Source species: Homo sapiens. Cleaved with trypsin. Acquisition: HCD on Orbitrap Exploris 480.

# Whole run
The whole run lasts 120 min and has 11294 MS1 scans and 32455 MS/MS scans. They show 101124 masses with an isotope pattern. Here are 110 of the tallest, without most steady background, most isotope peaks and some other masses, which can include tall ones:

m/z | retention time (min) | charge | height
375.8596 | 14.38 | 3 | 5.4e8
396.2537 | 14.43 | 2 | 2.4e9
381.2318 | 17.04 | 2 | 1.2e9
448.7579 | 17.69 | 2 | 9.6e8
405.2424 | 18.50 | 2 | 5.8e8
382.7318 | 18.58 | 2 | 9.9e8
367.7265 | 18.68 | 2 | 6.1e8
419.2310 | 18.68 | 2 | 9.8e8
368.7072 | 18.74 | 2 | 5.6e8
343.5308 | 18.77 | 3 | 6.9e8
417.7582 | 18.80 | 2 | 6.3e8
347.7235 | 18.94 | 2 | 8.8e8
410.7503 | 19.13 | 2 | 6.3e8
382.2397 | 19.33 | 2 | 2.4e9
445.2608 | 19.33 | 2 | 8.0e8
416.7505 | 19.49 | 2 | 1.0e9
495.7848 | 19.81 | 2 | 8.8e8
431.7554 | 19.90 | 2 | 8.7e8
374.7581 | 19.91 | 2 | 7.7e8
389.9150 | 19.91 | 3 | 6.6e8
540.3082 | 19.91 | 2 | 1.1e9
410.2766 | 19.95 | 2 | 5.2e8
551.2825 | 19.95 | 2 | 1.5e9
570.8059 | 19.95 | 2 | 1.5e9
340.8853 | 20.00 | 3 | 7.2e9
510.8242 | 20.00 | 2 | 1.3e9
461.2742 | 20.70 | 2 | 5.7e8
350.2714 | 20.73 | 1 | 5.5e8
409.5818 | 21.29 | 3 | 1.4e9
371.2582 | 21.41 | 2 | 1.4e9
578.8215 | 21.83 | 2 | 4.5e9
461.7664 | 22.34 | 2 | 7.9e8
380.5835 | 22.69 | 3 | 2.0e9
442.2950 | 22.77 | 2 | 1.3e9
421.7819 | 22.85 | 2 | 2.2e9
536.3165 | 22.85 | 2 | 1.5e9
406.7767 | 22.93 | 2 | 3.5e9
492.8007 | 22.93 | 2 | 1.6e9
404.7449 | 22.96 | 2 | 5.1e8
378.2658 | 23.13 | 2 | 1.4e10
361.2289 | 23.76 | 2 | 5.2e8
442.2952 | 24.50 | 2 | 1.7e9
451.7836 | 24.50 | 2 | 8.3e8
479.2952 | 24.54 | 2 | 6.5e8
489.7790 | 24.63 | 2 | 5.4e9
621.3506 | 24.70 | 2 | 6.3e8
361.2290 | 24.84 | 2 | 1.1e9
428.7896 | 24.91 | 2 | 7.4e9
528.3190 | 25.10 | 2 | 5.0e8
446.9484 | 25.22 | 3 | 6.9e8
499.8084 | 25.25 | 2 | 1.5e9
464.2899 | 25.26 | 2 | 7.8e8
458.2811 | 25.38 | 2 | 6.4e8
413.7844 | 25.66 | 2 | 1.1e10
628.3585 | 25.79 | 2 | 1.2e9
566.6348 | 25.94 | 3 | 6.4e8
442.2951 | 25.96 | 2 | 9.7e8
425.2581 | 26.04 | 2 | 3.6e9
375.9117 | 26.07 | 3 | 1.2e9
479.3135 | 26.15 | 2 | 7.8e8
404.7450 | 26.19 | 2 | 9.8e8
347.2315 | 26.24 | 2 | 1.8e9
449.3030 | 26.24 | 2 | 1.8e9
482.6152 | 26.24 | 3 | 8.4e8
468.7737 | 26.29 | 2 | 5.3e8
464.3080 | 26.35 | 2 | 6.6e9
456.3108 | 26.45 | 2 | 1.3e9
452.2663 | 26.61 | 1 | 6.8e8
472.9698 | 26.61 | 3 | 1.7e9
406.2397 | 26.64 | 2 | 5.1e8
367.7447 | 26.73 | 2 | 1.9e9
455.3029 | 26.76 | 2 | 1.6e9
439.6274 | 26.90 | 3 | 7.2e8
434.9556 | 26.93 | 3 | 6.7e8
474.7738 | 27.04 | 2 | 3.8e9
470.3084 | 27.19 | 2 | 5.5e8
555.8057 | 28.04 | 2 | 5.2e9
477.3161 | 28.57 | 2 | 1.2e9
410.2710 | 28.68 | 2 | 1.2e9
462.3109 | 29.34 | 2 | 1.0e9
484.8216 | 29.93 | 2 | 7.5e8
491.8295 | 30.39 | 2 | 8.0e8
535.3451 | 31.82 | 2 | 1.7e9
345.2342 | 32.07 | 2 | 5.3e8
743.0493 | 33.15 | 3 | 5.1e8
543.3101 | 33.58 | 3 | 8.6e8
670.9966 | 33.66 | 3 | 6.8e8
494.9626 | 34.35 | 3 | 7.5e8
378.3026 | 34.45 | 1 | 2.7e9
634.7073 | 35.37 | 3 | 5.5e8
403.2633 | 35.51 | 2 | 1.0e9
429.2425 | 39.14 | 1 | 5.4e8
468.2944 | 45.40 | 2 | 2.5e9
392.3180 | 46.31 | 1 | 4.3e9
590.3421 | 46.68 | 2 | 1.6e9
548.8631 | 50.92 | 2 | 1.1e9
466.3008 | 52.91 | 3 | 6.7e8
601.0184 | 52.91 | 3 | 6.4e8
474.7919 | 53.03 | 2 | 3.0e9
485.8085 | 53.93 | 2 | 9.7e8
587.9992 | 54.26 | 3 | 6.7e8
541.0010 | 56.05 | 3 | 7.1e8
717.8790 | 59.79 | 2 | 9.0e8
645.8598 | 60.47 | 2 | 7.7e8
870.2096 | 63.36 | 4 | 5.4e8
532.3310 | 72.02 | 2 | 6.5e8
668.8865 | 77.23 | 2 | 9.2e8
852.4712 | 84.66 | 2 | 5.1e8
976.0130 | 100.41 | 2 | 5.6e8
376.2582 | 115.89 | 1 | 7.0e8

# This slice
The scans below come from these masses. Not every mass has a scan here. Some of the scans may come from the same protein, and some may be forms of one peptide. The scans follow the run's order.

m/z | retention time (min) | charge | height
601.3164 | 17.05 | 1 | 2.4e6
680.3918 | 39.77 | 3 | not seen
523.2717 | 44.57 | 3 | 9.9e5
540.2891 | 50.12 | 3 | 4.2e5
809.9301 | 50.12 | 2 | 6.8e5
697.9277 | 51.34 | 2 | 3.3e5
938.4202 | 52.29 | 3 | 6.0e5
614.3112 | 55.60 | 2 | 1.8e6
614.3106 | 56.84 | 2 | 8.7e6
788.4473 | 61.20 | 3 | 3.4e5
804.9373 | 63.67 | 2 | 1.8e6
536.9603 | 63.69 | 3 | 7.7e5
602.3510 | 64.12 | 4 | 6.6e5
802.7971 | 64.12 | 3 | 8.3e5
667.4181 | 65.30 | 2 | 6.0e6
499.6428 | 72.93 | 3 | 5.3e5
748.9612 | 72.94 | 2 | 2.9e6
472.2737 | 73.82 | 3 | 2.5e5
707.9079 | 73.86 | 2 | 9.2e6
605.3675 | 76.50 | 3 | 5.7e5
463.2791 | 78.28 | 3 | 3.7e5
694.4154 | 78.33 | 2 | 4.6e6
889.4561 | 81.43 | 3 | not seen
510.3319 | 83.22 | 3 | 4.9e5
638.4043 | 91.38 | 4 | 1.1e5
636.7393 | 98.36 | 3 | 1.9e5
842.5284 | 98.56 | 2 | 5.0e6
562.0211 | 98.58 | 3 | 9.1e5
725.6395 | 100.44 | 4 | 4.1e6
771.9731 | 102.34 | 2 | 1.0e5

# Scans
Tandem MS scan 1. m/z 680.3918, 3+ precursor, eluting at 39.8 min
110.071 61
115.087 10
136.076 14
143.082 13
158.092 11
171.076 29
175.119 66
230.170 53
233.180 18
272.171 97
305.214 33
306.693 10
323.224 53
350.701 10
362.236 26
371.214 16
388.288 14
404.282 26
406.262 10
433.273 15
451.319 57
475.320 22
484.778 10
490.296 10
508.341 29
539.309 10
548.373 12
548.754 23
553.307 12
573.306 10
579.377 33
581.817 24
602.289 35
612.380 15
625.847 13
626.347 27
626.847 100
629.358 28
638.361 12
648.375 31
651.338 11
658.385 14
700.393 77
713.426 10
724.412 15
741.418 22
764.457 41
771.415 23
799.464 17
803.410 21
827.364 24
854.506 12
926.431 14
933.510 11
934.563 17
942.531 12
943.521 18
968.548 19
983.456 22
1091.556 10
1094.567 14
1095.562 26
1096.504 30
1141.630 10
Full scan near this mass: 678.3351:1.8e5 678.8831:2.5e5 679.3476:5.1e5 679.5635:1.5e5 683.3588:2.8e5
Labelled peaks:
  110.071 imm H
  451.319 y1
  764.457 y5
  305.214 intact tag
  579.377 y3
  508.341 y2
  629.358 b9-H2O++
  404.282 b1
  581.817 b8++
  475.320 b2
  741.418 b4
  968.548 b6
  934.563 y7
  371.214 b4++
  612.380 b3
  553.307 b7++
  638.361 b9++
  854.506 b5
  713.426 a4
  306.693 b3++
  484.778 b6++
  573.306 b8-NH3++
First choice: [TMTpro]-VAHEINHGIGQAGK[TMTpro], very high, 99%
Source protein: Suprabasin (SBSN, Q6UWP8)

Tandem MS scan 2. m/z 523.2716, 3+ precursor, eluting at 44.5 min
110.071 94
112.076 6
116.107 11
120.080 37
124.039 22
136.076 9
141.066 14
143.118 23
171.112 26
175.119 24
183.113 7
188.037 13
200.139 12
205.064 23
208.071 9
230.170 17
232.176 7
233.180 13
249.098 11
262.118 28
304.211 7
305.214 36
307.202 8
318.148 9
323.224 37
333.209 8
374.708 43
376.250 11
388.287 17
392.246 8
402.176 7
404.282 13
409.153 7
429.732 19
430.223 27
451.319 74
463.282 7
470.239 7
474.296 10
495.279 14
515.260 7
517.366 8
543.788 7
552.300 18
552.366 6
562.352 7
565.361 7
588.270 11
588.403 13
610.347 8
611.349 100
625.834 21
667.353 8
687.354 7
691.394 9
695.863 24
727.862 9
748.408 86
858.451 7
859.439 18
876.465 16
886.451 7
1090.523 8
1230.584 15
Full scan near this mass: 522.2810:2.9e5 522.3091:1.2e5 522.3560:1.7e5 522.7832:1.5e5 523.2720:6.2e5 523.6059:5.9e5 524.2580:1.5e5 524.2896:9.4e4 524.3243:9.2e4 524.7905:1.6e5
Labelled peaks:
  611.349 y2
  110.071 imm H
  748.408 y3
  451.319 y1
  374.708 y3++
  120.080 imm F
  305.214 intact tag
  262.118 int FN
  430.223 y4-NH3++
  171.112 b2
  695.863 y9-CH4SO++
  143.118 a2
  205.064 int GM[Oxidation]
  625.834 y7++
  859.439 y4-NH3
  552.300 y6++
  876.465 y4
  495.279 y5++
  318.148 b3
  727.862 y9++
  858.451 y4-H2O
  515.260 b5-CH4SO
  543.788 y6-NH3++
  409.153 int M[Oxidation]FN
First choice: LGM[Oxidation]FNIQHC[Carbamidomethyl]K[TMTpro], very high, 99%
Source protein: Alpha-1-antitrypsin (SERPINA1, P01009)

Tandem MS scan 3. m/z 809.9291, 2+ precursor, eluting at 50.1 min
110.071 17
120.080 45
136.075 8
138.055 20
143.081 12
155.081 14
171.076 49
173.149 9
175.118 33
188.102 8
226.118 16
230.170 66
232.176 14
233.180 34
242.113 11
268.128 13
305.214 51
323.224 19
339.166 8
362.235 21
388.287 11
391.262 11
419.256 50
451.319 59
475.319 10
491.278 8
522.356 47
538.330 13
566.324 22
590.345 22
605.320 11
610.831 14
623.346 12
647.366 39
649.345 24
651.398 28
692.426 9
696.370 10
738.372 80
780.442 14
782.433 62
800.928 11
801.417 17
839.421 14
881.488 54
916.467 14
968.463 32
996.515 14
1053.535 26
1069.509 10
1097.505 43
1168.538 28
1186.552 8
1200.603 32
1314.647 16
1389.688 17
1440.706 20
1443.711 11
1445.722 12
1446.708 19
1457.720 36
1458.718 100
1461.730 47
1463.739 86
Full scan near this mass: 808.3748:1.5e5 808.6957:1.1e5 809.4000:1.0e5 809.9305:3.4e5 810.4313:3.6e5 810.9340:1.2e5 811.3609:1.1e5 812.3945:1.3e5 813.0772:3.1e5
Labelled peaks:
  738.372 b4
  451.319 y1
  881.488 y5
  305.214 intact tag
  419.256 b1
  522.356 y2
  120.080 imm F
  1097.505 b7
  968.463 b6
  1200.603 y8
  651.398 y3
  1168.538 b8
  1053.535 y7
  566.324 b2
  801.417 precursor-NH3++
  780.442 y4
  996.515 y6
  839.421 b5
  538.330 a2
  623.346 b3
  391.262 a1
  800.928 precursor-H2O++
  1069.509 a7
First choice: [TMTpro]-NFGDTEEAK[TMTpro], very high, 99%
Source protein: Alpha-1-antitrypsin (SERPINA1, P01009)

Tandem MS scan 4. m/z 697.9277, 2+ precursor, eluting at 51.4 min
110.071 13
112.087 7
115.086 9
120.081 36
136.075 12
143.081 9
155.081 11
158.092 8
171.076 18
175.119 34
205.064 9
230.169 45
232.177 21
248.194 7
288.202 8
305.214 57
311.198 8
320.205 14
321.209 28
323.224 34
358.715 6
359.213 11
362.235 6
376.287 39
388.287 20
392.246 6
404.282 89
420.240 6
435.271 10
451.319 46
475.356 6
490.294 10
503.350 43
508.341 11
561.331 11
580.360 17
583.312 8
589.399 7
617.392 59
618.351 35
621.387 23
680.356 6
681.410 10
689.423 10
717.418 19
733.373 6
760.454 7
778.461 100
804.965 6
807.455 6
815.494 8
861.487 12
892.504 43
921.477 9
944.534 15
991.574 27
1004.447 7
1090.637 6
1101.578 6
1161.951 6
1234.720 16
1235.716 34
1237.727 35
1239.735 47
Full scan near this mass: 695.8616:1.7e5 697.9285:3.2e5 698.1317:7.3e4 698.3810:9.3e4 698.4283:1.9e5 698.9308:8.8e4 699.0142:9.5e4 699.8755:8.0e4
Labelled peaks:
  778.461 y4
  404.282 b1
  617.392 b3
  305.214 intact tag
  451.319 y1
  892.504 y5
  503.350 b2
  376.287 a1
  991.574 y6
  580.360 y2
  944.534 b6
  681.410 y3
  815.494 b5
  760.454 y4-H2O
  589.399 a3
  475.356 a2
First choice: [TMTpro]-VVNPTQ[Deamidated]K[TMTpro], very high, 99%
Source protein: Alpha-1-antitrypsin (SERPINA1, P01009) (or a close relative)

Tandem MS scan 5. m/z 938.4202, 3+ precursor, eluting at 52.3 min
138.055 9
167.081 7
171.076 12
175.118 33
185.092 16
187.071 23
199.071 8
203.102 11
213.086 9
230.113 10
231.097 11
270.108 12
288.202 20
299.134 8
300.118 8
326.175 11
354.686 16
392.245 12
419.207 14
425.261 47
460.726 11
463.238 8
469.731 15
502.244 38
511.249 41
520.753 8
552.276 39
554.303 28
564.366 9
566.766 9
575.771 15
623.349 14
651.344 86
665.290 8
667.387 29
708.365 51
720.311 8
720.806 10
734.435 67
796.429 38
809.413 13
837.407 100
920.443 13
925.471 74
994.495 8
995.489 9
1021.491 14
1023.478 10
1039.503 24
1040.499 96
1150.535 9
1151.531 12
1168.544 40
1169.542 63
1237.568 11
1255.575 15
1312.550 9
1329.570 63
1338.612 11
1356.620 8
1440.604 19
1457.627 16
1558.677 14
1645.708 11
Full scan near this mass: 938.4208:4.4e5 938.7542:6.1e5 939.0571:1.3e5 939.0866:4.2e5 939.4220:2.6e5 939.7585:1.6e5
Labelled peaks:
  837.407 b5
  1040.499 y8
  651.344 b3
  925.471 y7
  1169.542 y9
  1329.570 y10
  708.365 b4
  425.261 y3
  1168.544 b8
  552.276 b2
  796.429 y6
  175.118 y1
  667.387 y5
  554.303 y4
  1039.503 b7
  187.071 int GE
  288.202 y2
  1440.604 y11-NH3
  185.092 int TT-H2O
  1457.627 y11
  1255.575 b9
  1021.491 b7-H2O
  1558.677 y12
  623.349 a3
  809.413 a5
  920.443 b6-H2O
  392.245 b1
  1151.531 y9-H2O
  1645.708 y13
  1237.568 b9-H2O
  231.097 int ET
  1338.612 b10-H2O
  203.102 int TT
  230.113 int TQ
  720.806 y11-NH3++
  1023.478 y8-NH3
  1312.550 y10-NH3
  1150.535 b8-H2O
  213.086 int ET-H2O
  1356.620 b10
  665.290 y10++
  720.311 y11-H2O++
  520.753 y8++
  463.238 y7++
First choice: [TMTpro]-SC[Carbamidomethyl]VGETTESTQC[Carbamidomethyl]EDEELEHLR, very high, 99%
Source protein: Complement component C7 (C7, P10643)

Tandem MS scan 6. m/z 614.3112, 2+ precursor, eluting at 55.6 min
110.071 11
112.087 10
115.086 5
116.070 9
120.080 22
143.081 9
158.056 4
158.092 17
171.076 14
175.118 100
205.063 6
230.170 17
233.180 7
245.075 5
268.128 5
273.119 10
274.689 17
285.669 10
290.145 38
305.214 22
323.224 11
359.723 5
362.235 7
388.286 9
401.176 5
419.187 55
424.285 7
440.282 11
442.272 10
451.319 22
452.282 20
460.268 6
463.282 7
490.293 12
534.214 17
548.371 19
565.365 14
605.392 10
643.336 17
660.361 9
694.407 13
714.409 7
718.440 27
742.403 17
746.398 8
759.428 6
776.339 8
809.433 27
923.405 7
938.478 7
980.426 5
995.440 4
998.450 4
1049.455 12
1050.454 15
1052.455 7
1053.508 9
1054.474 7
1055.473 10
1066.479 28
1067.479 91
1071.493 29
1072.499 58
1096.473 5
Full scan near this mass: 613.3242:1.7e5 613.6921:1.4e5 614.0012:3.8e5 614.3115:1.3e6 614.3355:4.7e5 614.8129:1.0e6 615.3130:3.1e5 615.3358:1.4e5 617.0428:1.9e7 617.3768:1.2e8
Labelled peaks:
  175.118 y1
  419.187 y3
  290.145 y2
  809.433 b4
  120.080 imm F
  305.214 intact tag
  452.282 b1
  534.214 y4
  158.092 y1-NH3
  565.365 b2
  694.407 b3
  273.119 y2-NH3
  112.087 imm R-NH3
  1053.508 b6
  776.339 y6
  938.478 b5
  424.285 a1
  401.176 y3-H2O
First choice: [TMTpro]-FLEN[Deamidated]EDR, very high, 99%
Source protein: Alpha-1-antitrypsin (SERPINA1, P01009)

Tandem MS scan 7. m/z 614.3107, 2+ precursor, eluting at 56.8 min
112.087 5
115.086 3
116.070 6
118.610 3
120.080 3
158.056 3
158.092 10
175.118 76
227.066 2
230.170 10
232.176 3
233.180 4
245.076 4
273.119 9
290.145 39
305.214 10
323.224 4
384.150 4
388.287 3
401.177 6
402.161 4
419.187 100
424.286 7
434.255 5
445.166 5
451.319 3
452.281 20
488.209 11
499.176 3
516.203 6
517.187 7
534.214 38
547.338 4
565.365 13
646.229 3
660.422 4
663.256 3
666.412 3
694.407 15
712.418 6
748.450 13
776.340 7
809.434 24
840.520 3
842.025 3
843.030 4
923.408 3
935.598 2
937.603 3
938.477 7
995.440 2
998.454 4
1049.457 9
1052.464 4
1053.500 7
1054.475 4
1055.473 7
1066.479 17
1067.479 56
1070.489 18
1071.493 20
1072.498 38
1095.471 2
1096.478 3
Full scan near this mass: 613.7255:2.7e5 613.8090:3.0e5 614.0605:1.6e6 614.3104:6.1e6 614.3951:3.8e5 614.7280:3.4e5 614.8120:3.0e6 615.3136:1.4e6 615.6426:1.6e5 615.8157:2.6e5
The same precursor as scan 6. The peaks in common include that scan's b4, b5, b6, y1, y2, y3, y4 and y6.
Labelled peaks:
  419.187 y3
  175.118 y1
  290.145 y2
  534.214 y4
  809.434 b4
  452.281 b1
  694.407 b3
  565.365 b2
  305.214 intact tag
  158.092 y1-NH3
  273.119 y2-NH3
  938.477 b5
  517.187 y4-NH3
  424.286 a1
  1053.500 b6
  776.340 y6
  401.177 y3-H2O
  516.203 y4-H2O
  112.087 imm R-NH3
  402.161 y3-NH3
  245.076 int EN[Deamidated]
  663.256 y5
  666.412 a3
  120.080 imm F
  646.229 y5-NH3
  227.066 int EN[Deamidated]-H2O
First choice: [TMTpro]-FLEN[Deamidated]EDR, very high, 99%
Source protein: Alpha-1-antitrypsin (SERPINA1, P01009)

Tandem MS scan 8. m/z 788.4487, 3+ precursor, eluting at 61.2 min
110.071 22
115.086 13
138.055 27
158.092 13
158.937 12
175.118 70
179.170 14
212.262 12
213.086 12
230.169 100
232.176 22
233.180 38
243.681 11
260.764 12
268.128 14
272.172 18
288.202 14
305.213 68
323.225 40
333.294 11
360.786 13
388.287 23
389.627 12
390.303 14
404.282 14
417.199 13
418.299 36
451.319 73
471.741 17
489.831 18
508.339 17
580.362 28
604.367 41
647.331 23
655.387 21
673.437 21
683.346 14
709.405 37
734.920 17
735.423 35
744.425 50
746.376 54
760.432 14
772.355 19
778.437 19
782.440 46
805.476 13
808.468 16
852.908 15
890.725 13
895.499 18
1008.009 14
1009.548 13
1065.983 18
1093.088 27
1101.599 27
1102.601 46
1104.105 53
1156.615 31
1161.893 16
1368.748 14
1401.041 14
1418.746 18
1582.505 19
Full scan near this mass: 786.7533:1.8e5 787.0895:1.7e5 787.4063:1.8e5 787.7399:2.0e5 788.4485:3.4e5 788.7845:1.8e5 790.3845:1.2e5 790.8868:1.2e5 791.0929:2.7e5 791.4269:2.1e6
Labelled peaks:
  451.319 y1
  305.213 intact tag
  782.440 precursor-H2O+++
  604.367 b5++
  709.405 y3
  418.299 b1
  1156.615 y7
  580.362 y2
  778.437 b8++
  489.831 b3++
  895.499 y5
  734.920 b7++
  808.468 y4
  390.303 a1
  1009.548 y6
First choice: [TMTpro]-LK[TMTpro]QNDFNSVEEK[TMTpro], very high, 99%
Source protein: Complement component C7 (C7, P10643)

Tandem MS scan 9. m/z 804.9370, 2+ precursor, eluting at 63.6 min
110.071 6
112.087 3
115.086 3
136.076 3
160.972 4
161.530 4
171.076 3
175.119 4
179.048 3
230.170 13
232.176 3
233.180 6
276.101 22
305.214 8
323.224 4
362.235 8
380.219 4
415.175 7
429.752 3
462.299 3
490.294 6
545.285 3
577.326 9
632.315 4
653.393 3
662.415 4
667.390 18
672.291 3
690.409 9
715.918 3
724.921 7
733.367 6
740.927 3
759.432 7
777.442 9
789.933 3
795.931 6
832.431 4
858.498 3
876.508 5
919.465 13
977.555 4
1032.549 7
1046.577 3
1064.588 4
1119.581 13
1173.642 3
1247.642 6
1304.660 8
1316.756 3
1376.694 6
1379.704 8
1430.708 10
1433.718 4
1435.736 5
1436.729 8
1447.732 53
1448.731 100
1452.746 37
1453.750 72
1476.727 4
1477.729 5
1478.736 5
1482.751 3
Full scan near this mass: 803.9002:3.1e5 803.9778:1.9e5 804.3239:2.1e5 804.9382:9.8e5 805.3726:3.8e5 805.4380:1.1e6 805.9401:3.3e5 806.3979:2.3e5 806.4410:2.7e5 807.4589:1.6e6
Labelled peaks:
  276.101 y2
  667.390 b10++
  1119.581 y10
  919.465 y8
  777.442 b5
  690.409 b4
  577.326 b3
  305.214 intact tag
  362.235 b1
  415.175 y3-NH3
  1032.549 y9
  759.432 b5-H2O
  490.294 b2
  733.367 y6
  795.931 precursor-H2O++
  1247.642 y11
  876.508 b6
  977.555 b7
  832.431 y7
  662.415 a4
  632.315 y5
  1064.588 b8
  1316.756 b10-NH3
  112.087 imm R-NH3
  179.048 y1
  1046.577 b8-H2O
  858.498 b6-H2O
  545.285 y4
  462.299 a2
  715.918 b11++
First choice: [TMTpro]-GQSISVTSIRPC[Carbamidomethyl], very high, 99%
Source protein: Complement component C7 (C7, P10643)

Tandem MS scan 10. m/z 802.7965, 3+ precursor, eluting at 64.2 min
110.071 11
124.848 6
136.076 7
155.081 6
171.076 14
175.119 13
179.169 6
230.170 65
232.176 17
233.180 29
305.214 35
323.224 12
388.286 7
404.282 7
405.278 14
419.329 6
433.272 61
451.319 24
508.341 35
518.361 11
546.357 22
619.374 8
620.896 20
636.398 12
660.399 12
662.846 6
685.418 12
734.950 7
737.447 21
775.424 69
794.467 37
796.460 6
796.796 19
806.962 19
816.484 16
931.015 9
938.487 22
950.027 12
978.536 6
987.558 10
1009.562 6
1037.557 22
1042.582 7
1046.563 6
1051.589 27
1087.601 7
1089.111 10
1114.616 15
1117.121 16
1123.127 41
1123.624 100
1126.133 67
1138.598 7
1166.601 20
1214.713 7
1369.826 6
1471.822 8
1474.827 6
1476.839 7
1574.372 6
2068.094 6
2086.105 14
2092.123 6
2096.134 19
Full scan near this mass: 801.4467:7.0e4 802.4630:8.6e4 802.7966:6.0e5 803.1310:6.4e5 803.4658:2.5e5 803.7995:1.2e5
Labelled peaks:
  775.424 b4
  433.272 b1
  794.467 y5
  508.341 y2
  305.214 intact tag
  451.319 y1
  1037.557 b6
  938.487 b5
  546.357 b2
  737.447 y4
  806.962 b8++
  796.796 precursor-H2O+++
  816.484 y9++
  405.278 a1
  660.399 b3
  685.418 y7++
  636.398 y3
  950.027 b11++
  518.361 a2
  987.558 y12++
  931.015 y11++
  619.374 y3-NH3
  734.950 y8++
  136.076 imm Y
  978.536 b12++
  1369.826 y7
  1009.562 a6
First choice: [TMTpro]-QINDYVE[Methyl]K[TMTpro]GTQGK[TMTpro], high, 90%
Source protein: Alpha-1-antitrypsin (SERPINA1, P01009)

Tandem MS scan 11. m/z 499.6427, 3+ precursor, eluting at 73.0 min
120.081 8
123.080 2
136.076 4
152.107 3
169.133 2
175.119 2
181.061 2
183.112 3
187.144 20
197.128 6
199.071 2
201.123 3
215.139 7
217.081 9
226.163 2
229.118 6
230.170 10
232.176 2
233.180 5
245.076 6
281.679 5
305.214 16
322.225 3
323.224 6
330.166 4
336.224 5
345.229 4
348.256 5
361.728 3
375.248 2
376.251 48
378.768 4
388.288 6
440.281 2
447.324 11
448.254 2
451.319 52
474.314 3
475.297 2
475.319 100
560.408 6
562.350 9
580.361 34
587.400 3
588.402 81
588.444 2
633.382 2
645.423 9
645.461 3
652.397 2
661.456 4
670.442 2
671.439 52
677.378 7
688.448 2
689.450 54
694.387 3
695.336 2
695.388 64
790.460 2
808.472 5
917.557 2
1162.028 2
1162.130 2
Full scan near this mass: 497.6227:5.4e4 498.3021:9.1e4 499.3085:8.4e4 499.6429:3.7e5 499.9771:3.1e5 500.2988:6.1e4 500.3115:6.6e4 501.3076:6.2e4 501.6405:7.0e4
Labelled peaks:
  475.319 b2
  588.402 b3
  695.388 y3
  689.450 b4
  671.439 b4-H2O
  451.319 y1
  376.251 b1
  580.361 y2
  187.144 int LT-CO
  305.214 intact tag
  447.324 a2
  562.350 y2-H2O
  217.081 int DE-CO
  677.378 y3-H2O
  215.139 int LT
  197.128 int LT-H2O
  245.076 int DE
  229.118 int ID
  560.408 a3
  281.679 y2-H2O++
  808.472 y4
  348.256 a1
  661.456 a4
  330.166 int TID
  201.123 int ID-CO
  917.557 b6
  226.163 y1++
  790.460 y4-H2O
First choice: [TMTpro]-AVLTIDEK[TMTpro], very high, 99%
Source protein: Alpha-1-antitrypsin (SERPINA1, P01009) (or a close relative)

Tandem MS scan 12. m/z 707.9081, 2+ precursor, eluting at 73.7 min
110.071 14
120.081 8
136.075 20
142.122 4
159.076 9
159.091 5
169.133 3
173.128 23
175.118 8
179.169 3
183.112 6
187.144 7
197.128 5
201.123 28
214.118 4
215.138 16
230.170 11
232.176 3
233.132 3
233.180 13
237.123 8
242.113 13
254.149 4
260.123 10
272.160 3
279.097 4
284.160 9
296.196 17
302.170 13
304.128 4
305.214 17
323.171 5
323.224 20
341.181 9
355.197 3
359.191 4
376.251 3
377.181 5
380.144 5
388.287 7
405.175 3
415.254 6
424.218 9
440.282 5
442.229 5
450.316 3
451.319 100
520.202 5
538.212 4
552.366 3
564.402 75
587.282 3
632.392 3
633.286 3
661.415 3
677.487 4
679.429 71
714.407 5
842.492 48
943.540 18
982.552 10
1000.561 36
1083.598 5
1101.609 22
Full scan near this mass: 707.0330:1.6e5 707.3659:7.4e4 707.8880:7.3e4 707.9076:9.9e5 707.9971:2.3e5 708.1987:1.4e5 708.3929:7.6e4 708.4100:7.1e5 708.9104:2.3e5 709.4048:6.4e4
Labelled peaks:
  451.319 y1
  564.402 y2
  679.429 y3
  842.492 y4
  1000.561 y6
  201.123 b2
  173.128 a2
  1101.609 y7
  136.075 imm Y
  943.540 y5
  296.196 b3-H2O
  305.214 intact tag
  215.138 int IT
  242.113 int TGT-H2O
  302.170 int SIT
  982.552 y6-H2O
  260.123 int TGT
  159.076 int TG
  284.160 int SIT-H2O
  187.144 int IT-CO
  183.112 b2-H2O
  415.254 b4
  380.144 int TYD
  1083.598 y7-H2O
  197.128 int IT-H2O
  359.191 int SITG
  279.097 int YD
  254.149 int ITG-H2O
  661.415 y3-H2O
  272.160 int ITG
First choice: LSITGTYDLK[TMTpro], very high, 99%
Source protein: Alpha-1-antitrypsin (SERPINA1, P01009)

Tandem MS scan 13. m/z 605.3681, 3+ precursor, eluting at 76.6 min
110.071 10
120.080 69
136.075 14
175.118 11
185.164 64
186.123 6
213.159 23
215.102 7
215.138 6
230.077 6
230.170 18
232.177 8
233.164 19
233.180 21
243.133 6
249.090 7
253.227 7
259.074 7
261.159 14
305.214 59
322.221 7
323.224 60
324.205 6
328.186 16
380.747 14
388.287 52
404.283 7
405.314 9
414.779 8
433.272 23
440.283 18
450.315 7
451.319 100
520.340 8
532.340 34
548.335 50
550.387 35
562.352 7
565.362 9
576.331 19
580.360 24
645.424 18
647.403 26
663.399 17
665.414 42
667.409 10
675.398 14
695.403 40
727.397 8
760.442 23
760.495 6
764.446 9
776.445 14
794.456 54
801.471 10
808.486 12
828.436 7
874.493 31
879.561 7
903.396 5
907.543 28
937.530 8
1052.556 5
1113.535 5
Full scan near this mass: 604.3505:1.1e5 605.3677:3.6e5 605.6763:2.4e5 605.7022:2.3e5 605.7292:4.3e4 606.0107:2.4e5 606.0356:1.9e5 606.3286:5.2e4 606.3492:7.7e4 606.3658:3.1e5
Labelled peaks:
  451.319 y1
  120.080 imm F
  185.164 a2
  305.214 intact tag
  794.456 y4
  665.414 y3
  695.403 int DK[TMTpro]F
  550.387 y2
  907.543 precursor++
  647.403 y3-H2O
  213.159 b2
  328.186 b3
  380.747 b4++
  776.445 y4-H2O
  808.486 int DK[TMTpro]FL
  801.471 y8++
  324.205 y3-H2O++
First choice: LVDK[TMTpro]FLEDVK[TMTpro], very high, 99%
Source protein: Alpha-1-antitrypsin (SERPINA1, P01009)

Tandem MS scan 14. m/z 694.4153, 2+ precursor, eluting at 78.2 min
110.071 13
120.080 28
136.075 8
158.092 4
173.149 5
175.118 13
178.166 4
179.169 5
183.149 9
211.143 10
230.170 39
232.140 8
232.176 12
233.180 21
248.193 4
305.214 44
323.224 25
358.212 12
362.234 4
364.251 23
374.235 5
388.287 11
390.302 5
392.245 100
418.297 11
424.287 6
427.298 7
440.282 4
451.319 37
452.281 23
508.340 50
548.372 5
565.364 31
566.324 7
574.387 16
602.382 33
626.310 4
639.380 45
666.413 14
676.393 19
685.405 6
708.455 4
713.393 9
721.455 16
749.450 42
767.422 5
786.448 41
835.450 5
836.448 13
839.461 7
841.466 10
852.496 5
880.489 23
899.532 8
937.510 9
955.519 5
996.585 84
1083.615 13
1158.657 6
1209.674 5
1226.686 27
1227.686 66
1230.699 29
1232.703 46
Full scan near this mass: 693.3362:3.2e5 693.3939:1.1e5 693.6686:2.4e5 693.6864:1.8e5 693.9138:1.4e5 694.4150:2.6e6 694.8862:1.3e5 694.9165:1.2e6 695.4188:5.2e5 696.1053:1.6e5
Labelled peaks:
  392.245 b1
  996.585 y6
  508.340 y2
  639.380 y3
  305.214 intact tag
  749.450 b4
  786.448 y4
  451.319 y1
  602.382 b3
  120.080 imm F
  364.251 a1
  880.489 b5
  574.387 a3
  721.455 a4
  358.212 int PLF
  211.143 int PL
  183.149 int PL-CO
  937.510 b6
  899.532 y5
  685.405 precursor-H2O++
  852.496 a5
First choice: [TMTpro]-SPLFMGK[TMTpro], very high, 99%
Source protein: Alpha-1-antitrypsin (SERPINA1, P01009)

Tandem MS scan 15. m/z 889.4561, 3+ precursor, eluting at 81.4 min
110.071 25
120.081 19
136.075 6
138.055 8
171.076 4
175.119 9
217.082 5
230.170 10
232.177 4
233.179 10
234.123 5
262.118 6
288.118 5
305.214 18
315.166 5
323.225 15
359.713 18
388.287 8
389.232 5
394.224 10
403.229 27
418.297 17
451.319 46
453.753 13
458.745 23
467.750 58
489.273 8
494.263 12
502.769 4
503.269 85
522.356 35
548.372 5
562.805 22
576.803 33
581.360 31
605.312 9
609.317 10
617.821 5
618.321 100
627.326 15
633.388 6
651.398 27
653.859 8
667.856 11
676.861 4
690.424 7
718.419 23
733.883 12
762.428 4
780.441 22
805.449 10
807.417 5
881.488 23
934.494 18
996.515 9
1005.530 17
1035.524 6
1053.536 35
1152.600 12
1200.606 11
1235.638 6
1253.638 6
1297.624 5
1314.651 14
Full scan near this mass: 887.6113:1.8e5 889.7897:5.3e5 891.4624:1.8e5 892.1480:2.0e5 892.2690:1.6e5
Against scan 3, this peptide measures about 1047.50 Da heavier. Recurring here: scan 3's y1, y2, y3, y4, y5, y6, y7 and y8.
Labelled peaks:
  618.321 b8-H2O++
  503.269 b6++
  467.750 b5++
  451.319 y1
  522.356 y2
  1053.536 y7
  576.803 b7++
  581.360 b2
  651.398 y3
  403.229 b4++
  110.071 imm H
  881.488 y5
  458.745 b5-H2O++
  718.419 b3
  780.441 y4
  120.081 imm F
  934.494 b5
  305.214 intact tag
  359.713 b3++
  1005.530 b6
  418.297 b1
  627.326 b8++
  1314.651 y9
  494.263 b6-H2O++
  733.883 b10++
  1152.600 b7
  1200.606 y8
  667.856 b9-H2O++
  394.224 b4-H2O++
  805.449 b4
  996.515 y6
  690.424 a3
  1235.638 b8-H2O
  262.118 int NF
  136.075 imm Y
  1035.524 y7-H2O
  633.388 y3-H2O
  1253.638 b8
  234.123 int NF-CO
  288.118 int SEA
  1297.624 y9-NH3
  807.417 b11++
  315.166 int TVN
  217.082 int SE
  762.428 y4-H2O
  676.861 b9++
First choice: [TMTpro]-LYHSEAFTVNFGDTEEAK[TMTpro], very high, 99%
Source protein: Alpha-1-antitrypsin (SERPINA1, P01009)

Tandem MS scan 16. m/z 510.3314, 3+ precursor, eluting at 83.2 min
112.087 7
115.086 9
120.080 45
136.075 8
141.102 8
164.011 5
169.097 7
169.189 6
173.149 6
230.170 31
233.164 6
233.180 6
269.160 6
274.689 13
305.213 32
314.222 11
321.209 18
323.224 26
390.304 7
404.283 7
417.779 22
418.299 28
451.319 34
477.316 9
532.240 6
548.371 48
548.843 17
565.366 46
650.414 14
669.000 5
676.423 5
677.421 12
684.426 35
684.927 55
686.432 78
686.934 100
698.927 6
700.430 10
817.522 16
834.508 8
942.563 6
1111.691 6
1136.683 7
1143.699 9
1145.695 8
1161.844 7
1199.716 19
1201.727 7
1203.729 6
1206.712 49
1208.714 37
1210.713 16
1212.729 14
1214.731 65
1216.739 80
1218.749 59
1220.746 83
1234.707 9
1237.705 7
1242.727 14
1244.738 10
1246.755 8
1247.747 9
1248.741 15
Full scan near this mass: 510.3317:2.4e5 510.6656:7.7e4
Labelled peaks:
  548.371 y2
  565.366 b2
  120.080 imm F
  451.319 y1
  305.213 intact tag
  418.299 b1
  417.779 b4++
  817.522 b4-NH3
  274.689 y2++
  834.508 y4-NH3
  112.087 imm R-NH3
  390.304 a1
  1111.691 y6
First choice: [TMTpro]-IFIRFPK[TMTpro], moderate, 75% or none of these, very low, 25%
Source protein: Unconventional myosin-Ic (MYO1C, O00159), if the peptide is right

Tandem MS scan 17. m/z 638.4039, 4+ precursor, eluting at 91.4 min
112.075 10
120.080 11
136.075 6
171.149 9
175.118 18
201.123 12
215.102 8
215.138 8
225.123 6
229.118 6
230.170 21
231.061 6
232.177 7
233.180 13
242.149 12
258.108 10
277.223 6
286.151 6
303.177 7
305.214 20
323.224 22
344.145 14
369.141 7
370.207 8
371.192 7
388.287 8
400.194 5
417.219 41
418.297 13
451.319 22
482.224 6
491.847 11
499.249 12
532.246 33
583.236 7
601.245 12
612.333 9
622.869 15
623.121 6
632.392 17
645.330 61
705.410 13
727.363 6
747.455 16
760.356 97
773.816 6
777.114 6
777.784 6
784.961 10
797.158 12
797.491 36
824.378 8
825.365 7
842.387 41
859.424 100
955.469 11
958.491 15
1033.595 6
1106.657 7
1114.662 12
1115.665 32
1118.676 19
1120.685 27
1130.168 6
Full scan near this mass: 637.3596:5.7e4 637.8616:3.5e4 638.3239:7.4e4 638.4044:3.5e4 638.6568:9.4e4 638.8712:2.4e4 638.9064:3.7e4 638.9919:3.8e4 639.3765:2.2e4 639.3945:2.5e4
Labelled peaks:
  451.319 y1
  305.214 intact tag
  632.392 b3
  418.297 b1
  491.847 y3++
  120.080 imm F
  784.961 b8++
First choice: [TMTpro]-LVDK[TMTpro]FLEDVK[TMTpro]K[TMTpro], high, 90%
Source protein: Alpha-1-antitrypsin (SERPINA1, P01009)

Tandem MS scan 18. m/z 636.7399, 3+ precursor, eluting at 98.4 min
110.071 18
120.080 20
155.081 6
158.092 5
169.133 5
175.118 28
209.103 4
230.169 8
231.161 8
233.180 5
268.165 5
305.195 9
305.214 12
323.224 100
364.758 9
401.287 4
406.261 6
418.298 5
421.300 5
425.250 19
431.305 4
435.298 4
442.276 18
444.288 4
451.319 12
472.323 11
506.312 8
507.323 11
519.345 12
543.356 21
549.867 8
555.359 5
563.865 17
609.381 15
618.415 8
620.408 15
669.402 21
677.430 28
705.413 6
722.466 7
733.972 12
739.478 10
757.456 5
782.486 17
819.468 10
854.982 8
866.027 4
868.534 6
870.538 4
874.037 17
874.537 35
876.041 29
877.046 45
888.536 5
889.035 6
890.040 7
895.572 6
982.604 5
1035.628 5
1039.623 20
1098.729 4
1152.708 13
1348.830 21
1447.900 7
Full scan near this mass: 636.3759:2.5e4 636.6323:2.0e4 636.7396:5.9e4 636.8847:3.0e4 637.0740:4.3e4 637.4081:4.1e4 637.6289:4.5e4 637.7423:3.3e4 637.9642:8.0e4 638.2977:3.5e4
Labelled peaks:
  677.430 b10++
  175.118 y1
  1348.830 y13
  669.402 y6
  543.356 b2-NH3
  1039.623 y10
  425.250 y4-NH3
  442.276 y4
  782.486 y7
  563.865 b8++
  620.408 b9++
  1152.708 y11
  305.214 intact tag
  733.972 b11++
  507.323 b7++
  739.478 b4-NH3
  231.161 b1++
  1447.900 y14
  895.572 y8
  555.359 y5
  982.604 y9
  158.092 y1-NH3
  268.165 int LPG
  435.298 b5++
First choice: [TMTpro]-RVPVLGSLLNLPGIR, very high, 99%
Source protein: Vesicle transport protein GOT1B (GOLT1B, Q9Y3E0)

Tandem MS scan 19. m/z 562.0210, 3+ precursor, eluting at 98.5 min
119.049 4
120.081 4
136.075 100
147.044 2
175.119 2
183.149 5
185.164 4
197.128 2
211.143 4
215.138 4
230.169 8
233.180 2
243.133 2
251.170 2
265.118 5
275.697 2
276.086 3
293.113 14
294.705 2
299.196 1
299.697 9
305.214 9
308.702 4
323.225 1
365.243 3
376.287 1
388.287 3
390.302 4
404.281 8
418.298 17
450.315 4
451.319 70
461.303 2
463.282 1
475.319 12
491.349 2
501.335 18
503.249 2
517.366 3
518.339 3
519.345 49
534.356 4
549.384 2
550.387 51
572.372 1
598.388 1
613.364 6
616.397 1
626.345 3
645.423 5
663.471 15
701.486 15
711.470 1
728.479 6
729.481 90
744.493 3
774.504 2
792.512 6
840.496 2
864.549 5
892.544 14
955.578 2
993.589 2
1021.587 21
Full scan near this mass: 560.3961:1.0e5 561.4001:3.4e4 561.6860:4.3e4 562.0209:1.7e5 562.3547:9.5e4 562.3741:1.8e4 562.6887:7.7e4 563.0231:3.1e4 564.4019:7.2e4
Labelled peaks:
  136.075 imm Y
  729.481 b4
  451.319 y1
  550.387 y2
  519.345 b2
  1021.587 b6
  501.335 b2-H2O
  418.298 b1
  701.486 a4
  663.471 y3
  892.544 b5
  293.113 int YE
  305.214 intact tag
  792.512 y4
  265.118 int YE-CO
  864.549 a5
  183.149 int PL-CO
  211.143 int PL
  215.138 int EL-CO
  390.302 a1
  774.504 y4-H2O
  243.133 int EL
  503.249 int PLYE
  955.578 y5
  993.589 a6
  275.697 y2++
  491.349 a2
  598.388 b3-H2O
  616.397 b3
  711.470 b4-H2O
First choice: [TMTpro]-LTPLYELVK[TMTpro], very high, 99%
Source protein: Complement component C7 (C7, P10643)

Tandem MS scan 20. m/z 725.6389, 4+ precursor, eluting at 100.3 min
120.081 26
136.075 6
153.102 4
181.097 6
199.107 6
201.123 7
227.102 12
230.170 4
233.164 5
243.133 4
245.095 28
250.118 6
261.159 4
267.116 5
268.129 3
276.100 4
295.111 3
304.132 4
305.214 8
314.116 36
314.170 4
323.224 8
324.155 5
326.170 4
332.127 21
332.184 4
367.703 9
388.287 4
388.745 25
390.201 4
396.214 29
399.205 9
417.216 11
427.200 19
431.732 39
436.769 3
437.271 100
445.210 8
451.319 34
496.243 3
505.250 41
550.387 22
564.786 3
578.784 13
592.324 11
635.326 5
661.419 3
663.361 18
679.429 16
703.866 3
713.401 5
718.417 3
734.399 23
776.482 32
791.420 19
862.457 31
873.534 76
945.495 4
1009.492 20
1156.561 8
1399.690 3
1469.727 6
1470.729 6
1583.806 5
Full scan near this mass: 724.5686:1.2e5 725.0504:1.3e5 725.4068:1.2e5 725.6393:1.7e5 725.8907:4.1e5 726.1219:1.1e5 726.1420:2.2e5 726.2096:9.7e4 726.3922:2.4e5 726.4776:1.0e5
Labelled peaks:
  437.271 y5++
  873.534 y5
  314.116 int PM[Oxidation]S-H2O
  451.319 y1
  776.482 y4
  862.457 b7
  245.095 int PM[Oxidation]
  120.081 imm F
  388.745 y4++
  734.399 b5
  550.387 y2
  332.127 int PM[Oxidation]S
  1009.492 b8
  791.420 b6
  663.361 b4
  679.429 y3
  227.102 int PE
  592.324 b3
  1156.561 b9
  445.210 int IPM[Oxidation]S
  305.214 intact tag
  201.123 int SI
  199.107 int PE-CO
  1470.729 b12 isotope
  1469.727 b12
  233.164 int FL-CO
  324.155 int PPE
  267.116 int M[Oxidation]F-CO
  243.133 int LE
  314.170 int LEA
  276.100 int GAM[Oxidation]
  390.201 int FLE
  945.495 b8-CH4SO
  326.170 int PEV
  261.159 int FL
  295.111 int M[Oxidation]F
  661.419 y3-H2O
First choice: [TMTpro]-GTEAAGAM[Oxidation]FLEAIPM[Oxidation]SIPPEVK[TMTpro], very high, 99%
Source protein: Alpha-1-antitrypsin (SERPINA1, P01009)

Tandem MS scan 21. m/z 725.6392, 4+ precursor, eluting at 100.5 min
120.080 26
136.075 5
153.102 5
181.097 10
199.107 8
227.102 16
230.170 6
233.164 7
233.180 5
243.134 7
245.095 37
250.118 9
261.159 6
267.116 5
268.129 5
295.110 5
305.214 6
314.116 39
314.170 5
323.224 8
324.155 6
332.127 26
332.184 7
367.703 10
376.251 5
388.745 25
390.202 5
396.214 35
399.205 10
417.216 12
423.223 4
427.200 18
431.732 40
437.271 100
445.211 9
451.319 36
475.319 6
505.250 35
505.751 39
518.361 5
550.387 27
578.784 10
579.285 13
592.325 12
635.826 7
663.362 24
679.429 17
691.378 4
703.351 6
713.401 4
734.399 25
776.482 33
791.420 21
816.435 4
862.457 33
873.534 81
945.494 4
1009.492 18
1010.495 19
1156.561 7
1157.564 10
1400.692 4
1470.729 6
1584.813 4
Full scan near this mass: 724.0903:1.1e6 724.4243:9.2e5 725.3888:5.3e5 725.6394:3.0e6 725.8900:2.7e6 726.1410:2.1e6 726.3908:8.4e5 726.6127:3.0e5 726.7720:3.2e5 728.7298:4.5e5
Same precursor as scan 20 and at about the same time. Recurring here: scan 20's b9, y1, y2, y3, y4, y4++, y5 and y5++.
Labelled peaks:
  437.271 y5++
  873.534 y5
  314.116 int PM[Oxidation]S-H2O
  245.095 int PM[Oxidation]
  451.319 y1
  862.457 b7
  776.482 y4
  550.387 y2
  332.127 int PM[Oxidation]S
  120.080 imm F
  388.745 y4++
  734.399 b5
  663.362 b4
  791.420 b6
  1010.495 b8 isotope
  1009.492 b8
  679.429 y3
  227.102 int PE
  592.325 b3
  445.211 int IPM[Oxidation]S
  199.107 int PE-CO
  243.134 int LE
  233.164 int FL-CO
  1156.561 b9
  305.214 intact tag
  261.159 int FL
  324.155 int PPE
  314.170 int LEA
  267.116 int M[Oxidation]F-CO
  390.202 int FLE
  295.110 int M[Oxidation]F
  423.223 int PPEV
  945.494 b8-CH4SO
First choice: [TMTpro]-GTEAAGAM[Oxidation]FLEAIPM[Oxidation]SIPPEVK[TMTpro], very high, 99%
Source protein: Alpha-1-antitrypsin (SERPINA1, P01009)

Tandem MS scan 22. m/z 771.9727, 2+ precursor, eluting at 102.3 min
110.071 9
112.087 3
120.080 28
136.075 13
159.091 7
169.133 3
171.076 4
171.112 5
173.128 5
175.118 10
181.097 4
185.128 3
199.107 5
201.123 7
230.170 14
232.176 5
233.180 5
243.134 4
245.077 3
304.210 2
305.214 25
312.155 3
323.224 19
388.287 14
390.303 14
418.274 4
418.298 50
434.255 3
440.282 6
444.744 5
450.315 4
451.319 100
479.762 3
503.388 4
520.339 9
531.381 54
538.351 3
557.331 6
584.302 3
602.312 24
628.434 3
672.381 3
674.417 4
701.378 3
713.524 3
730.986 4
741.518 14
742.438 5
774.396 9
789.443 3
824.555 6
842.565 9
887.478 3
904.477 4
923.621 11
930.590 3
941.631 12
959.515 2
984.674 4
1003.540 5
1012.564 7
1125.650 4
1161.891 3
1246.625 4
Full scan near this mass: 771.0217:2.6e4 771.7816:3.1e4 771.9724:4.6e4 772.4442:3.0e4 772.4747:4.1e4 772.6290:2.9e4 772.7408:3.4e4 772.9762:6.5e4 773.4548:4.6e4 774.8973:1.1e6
Labelled peaks:
  451.319 y1
  531.381 b2
  418.298 b1
  305.214 intact tag
  602.312 y2
  390.303 a1
  741.518 b4
  941.631 b6
  923.621 b6-H2O
  842.565 b5
  1012.564 y6
  201.123 int TV
  824.555 b5-H2O
  173.128 int TV-CO
  503.388 a2
  1125.650 y7
  584.302 y2-H2O
  713.524 a4
  701.378 y3
  628.434 b3
First choice: [TMTpro]-ILPLTVC[Trioxidation]K[TMTpro], high, 90%
Source protein: Complement component C7 (C7, P10643)

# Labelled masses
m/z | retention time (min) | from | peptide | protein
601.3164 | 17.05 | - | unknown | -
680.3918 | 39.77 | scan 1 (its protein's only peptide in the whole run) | [TMTpro]-VAHEINHGIGQAGK[TMTpro] | SBSN (rests on one peptide)
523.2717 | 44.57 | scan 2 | LGM[Oxidation]FNIQHC[Carbamidomethyl]K[TMTpro] | SERPINA1
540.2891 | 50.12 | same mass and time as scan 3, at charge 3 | [TMTpro]-NFGDTEEAK[TMTpro] | SERPINA1
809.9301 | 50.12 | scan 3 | [TMTpro]-NFGDTEEAK[TMTpro] | SERPINA1
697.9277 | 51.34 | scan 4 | [TMTpro]-VVNPTQ[Deamidated]K[TMTpro] | SERPINA1 (or a close relative)
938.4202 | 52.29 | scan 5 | [TMTpro]-SC[Carbamidomethyl]VGETTESTQC[Carbamidomethyl]EDEELEHLR | C7
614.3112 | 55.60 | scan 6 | [TMTpro]-FLEN[Deamidated]EDR | SERPINA1
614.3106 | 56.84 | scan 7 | [TMTpro]-FLEN[Deamidated]EDR | SERPINA1
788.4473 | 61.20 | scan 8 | [TMTpro]-LK[TMTpro]QNDFNSVEEK[TMTpro] | C7
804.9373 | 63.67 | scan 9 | [TMTpro]-GQSISVTSIRPC[Carbamidomethyl] | C7
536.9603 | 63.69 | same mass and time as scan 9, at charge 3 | [TMTpro]-GQSISVTSIRPC[Carbamidomethyl] | C7
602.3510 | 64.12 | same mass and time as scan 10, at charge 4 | [TMTpro]-QINDYVE[Methyl]K[TMTpro]GTQGK[TMTpro] | SERPINA1
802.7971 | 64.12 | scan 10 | [TMTpro]-QINDYVE[Methyl]K[TMTpro]GTQGK[TMTpro] | SERPINA1
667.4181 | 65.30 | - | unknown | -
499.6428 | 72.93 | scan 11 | [TMTpro]-AVLTIDEK[TMTpro] | SERPINA1 (or a close relative)
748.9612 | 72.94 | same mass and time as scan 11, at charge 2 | [TMTpro]-AVLTIDEK[TMTpro] | SERPINA1 (or a close relative)
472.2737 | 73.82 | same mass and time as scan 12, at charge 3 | LSITGTYDLK[TMTpro] | SERPINA1
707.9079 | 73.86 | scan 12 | LSITGTYDLK[TMTpro] | SERPINA1
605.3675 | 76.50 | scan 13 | LVDK[TMTpro]FLEDVK[TMTpro] | SERPINA1
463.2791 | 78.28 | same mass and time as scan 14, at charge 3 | [TMTpro]-SPLFMGK[TMTpro] | SERPINA1
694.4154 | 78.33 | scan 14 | [TMTpro]-SPLFMGK[TMTpro] | SERPINA1
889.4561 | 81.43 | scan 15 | [TMTpro]-LYHSEAFTVNFGDTEEAK[TMTpro] | SERPINA1
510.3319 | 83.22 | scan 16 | [TMTpro]-IFIRFPK[TMTpro] (uncertain) | MYO1C, if the peptide is right
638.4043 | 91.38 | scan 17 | [TMTpro]-LVDK[TMTpro]FLEDVK[TMTpro]K[TMTpro] | SERPINA1
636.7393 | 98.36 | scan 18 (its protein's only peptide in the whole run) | [TMTpro]-RVPVLGSLLNLPGIR | GOLT1B (rests on one peptide)
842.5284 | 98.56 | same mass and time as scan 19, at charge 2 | [TMTpro]-LTPLYELVK[TMTpro] | C7
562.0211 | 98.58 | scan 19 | [TMTpro]-LTPLYELVK[TMTpro] | C7
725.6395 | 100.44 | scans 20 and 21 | [TMTpro]-GTEAAGAM[Oxidation]FLEAIPM[Oxidation]SIPPEVK[TMTpro] | SERPINA1
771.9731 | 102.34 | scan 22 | [TMTpro]-ILPLTVC[Trioxidation]K[TMTpro] | C7

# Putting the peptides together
- Scans 2, 3, 4, 6, 7, 10, 11, 12, 13, 14, 15, 17, 20 and 21: 12 peptides of Alpha-1-antitrypsin (SERPINA1, P01009). These scans cover residues 150-178, 180-192, 248-257, 299-305, 315-324, 360-389 and 405-418 of its 418 residues. 2 of the peptides could also come from a close relative.
- Scans 5, 8, 9, 19 and 22: 5 peptides of Complement component C7 (C7, P10643). These scans cover residues 324-335, 421-429, 534-554, 737-744 and 827-838 of its 843 residues.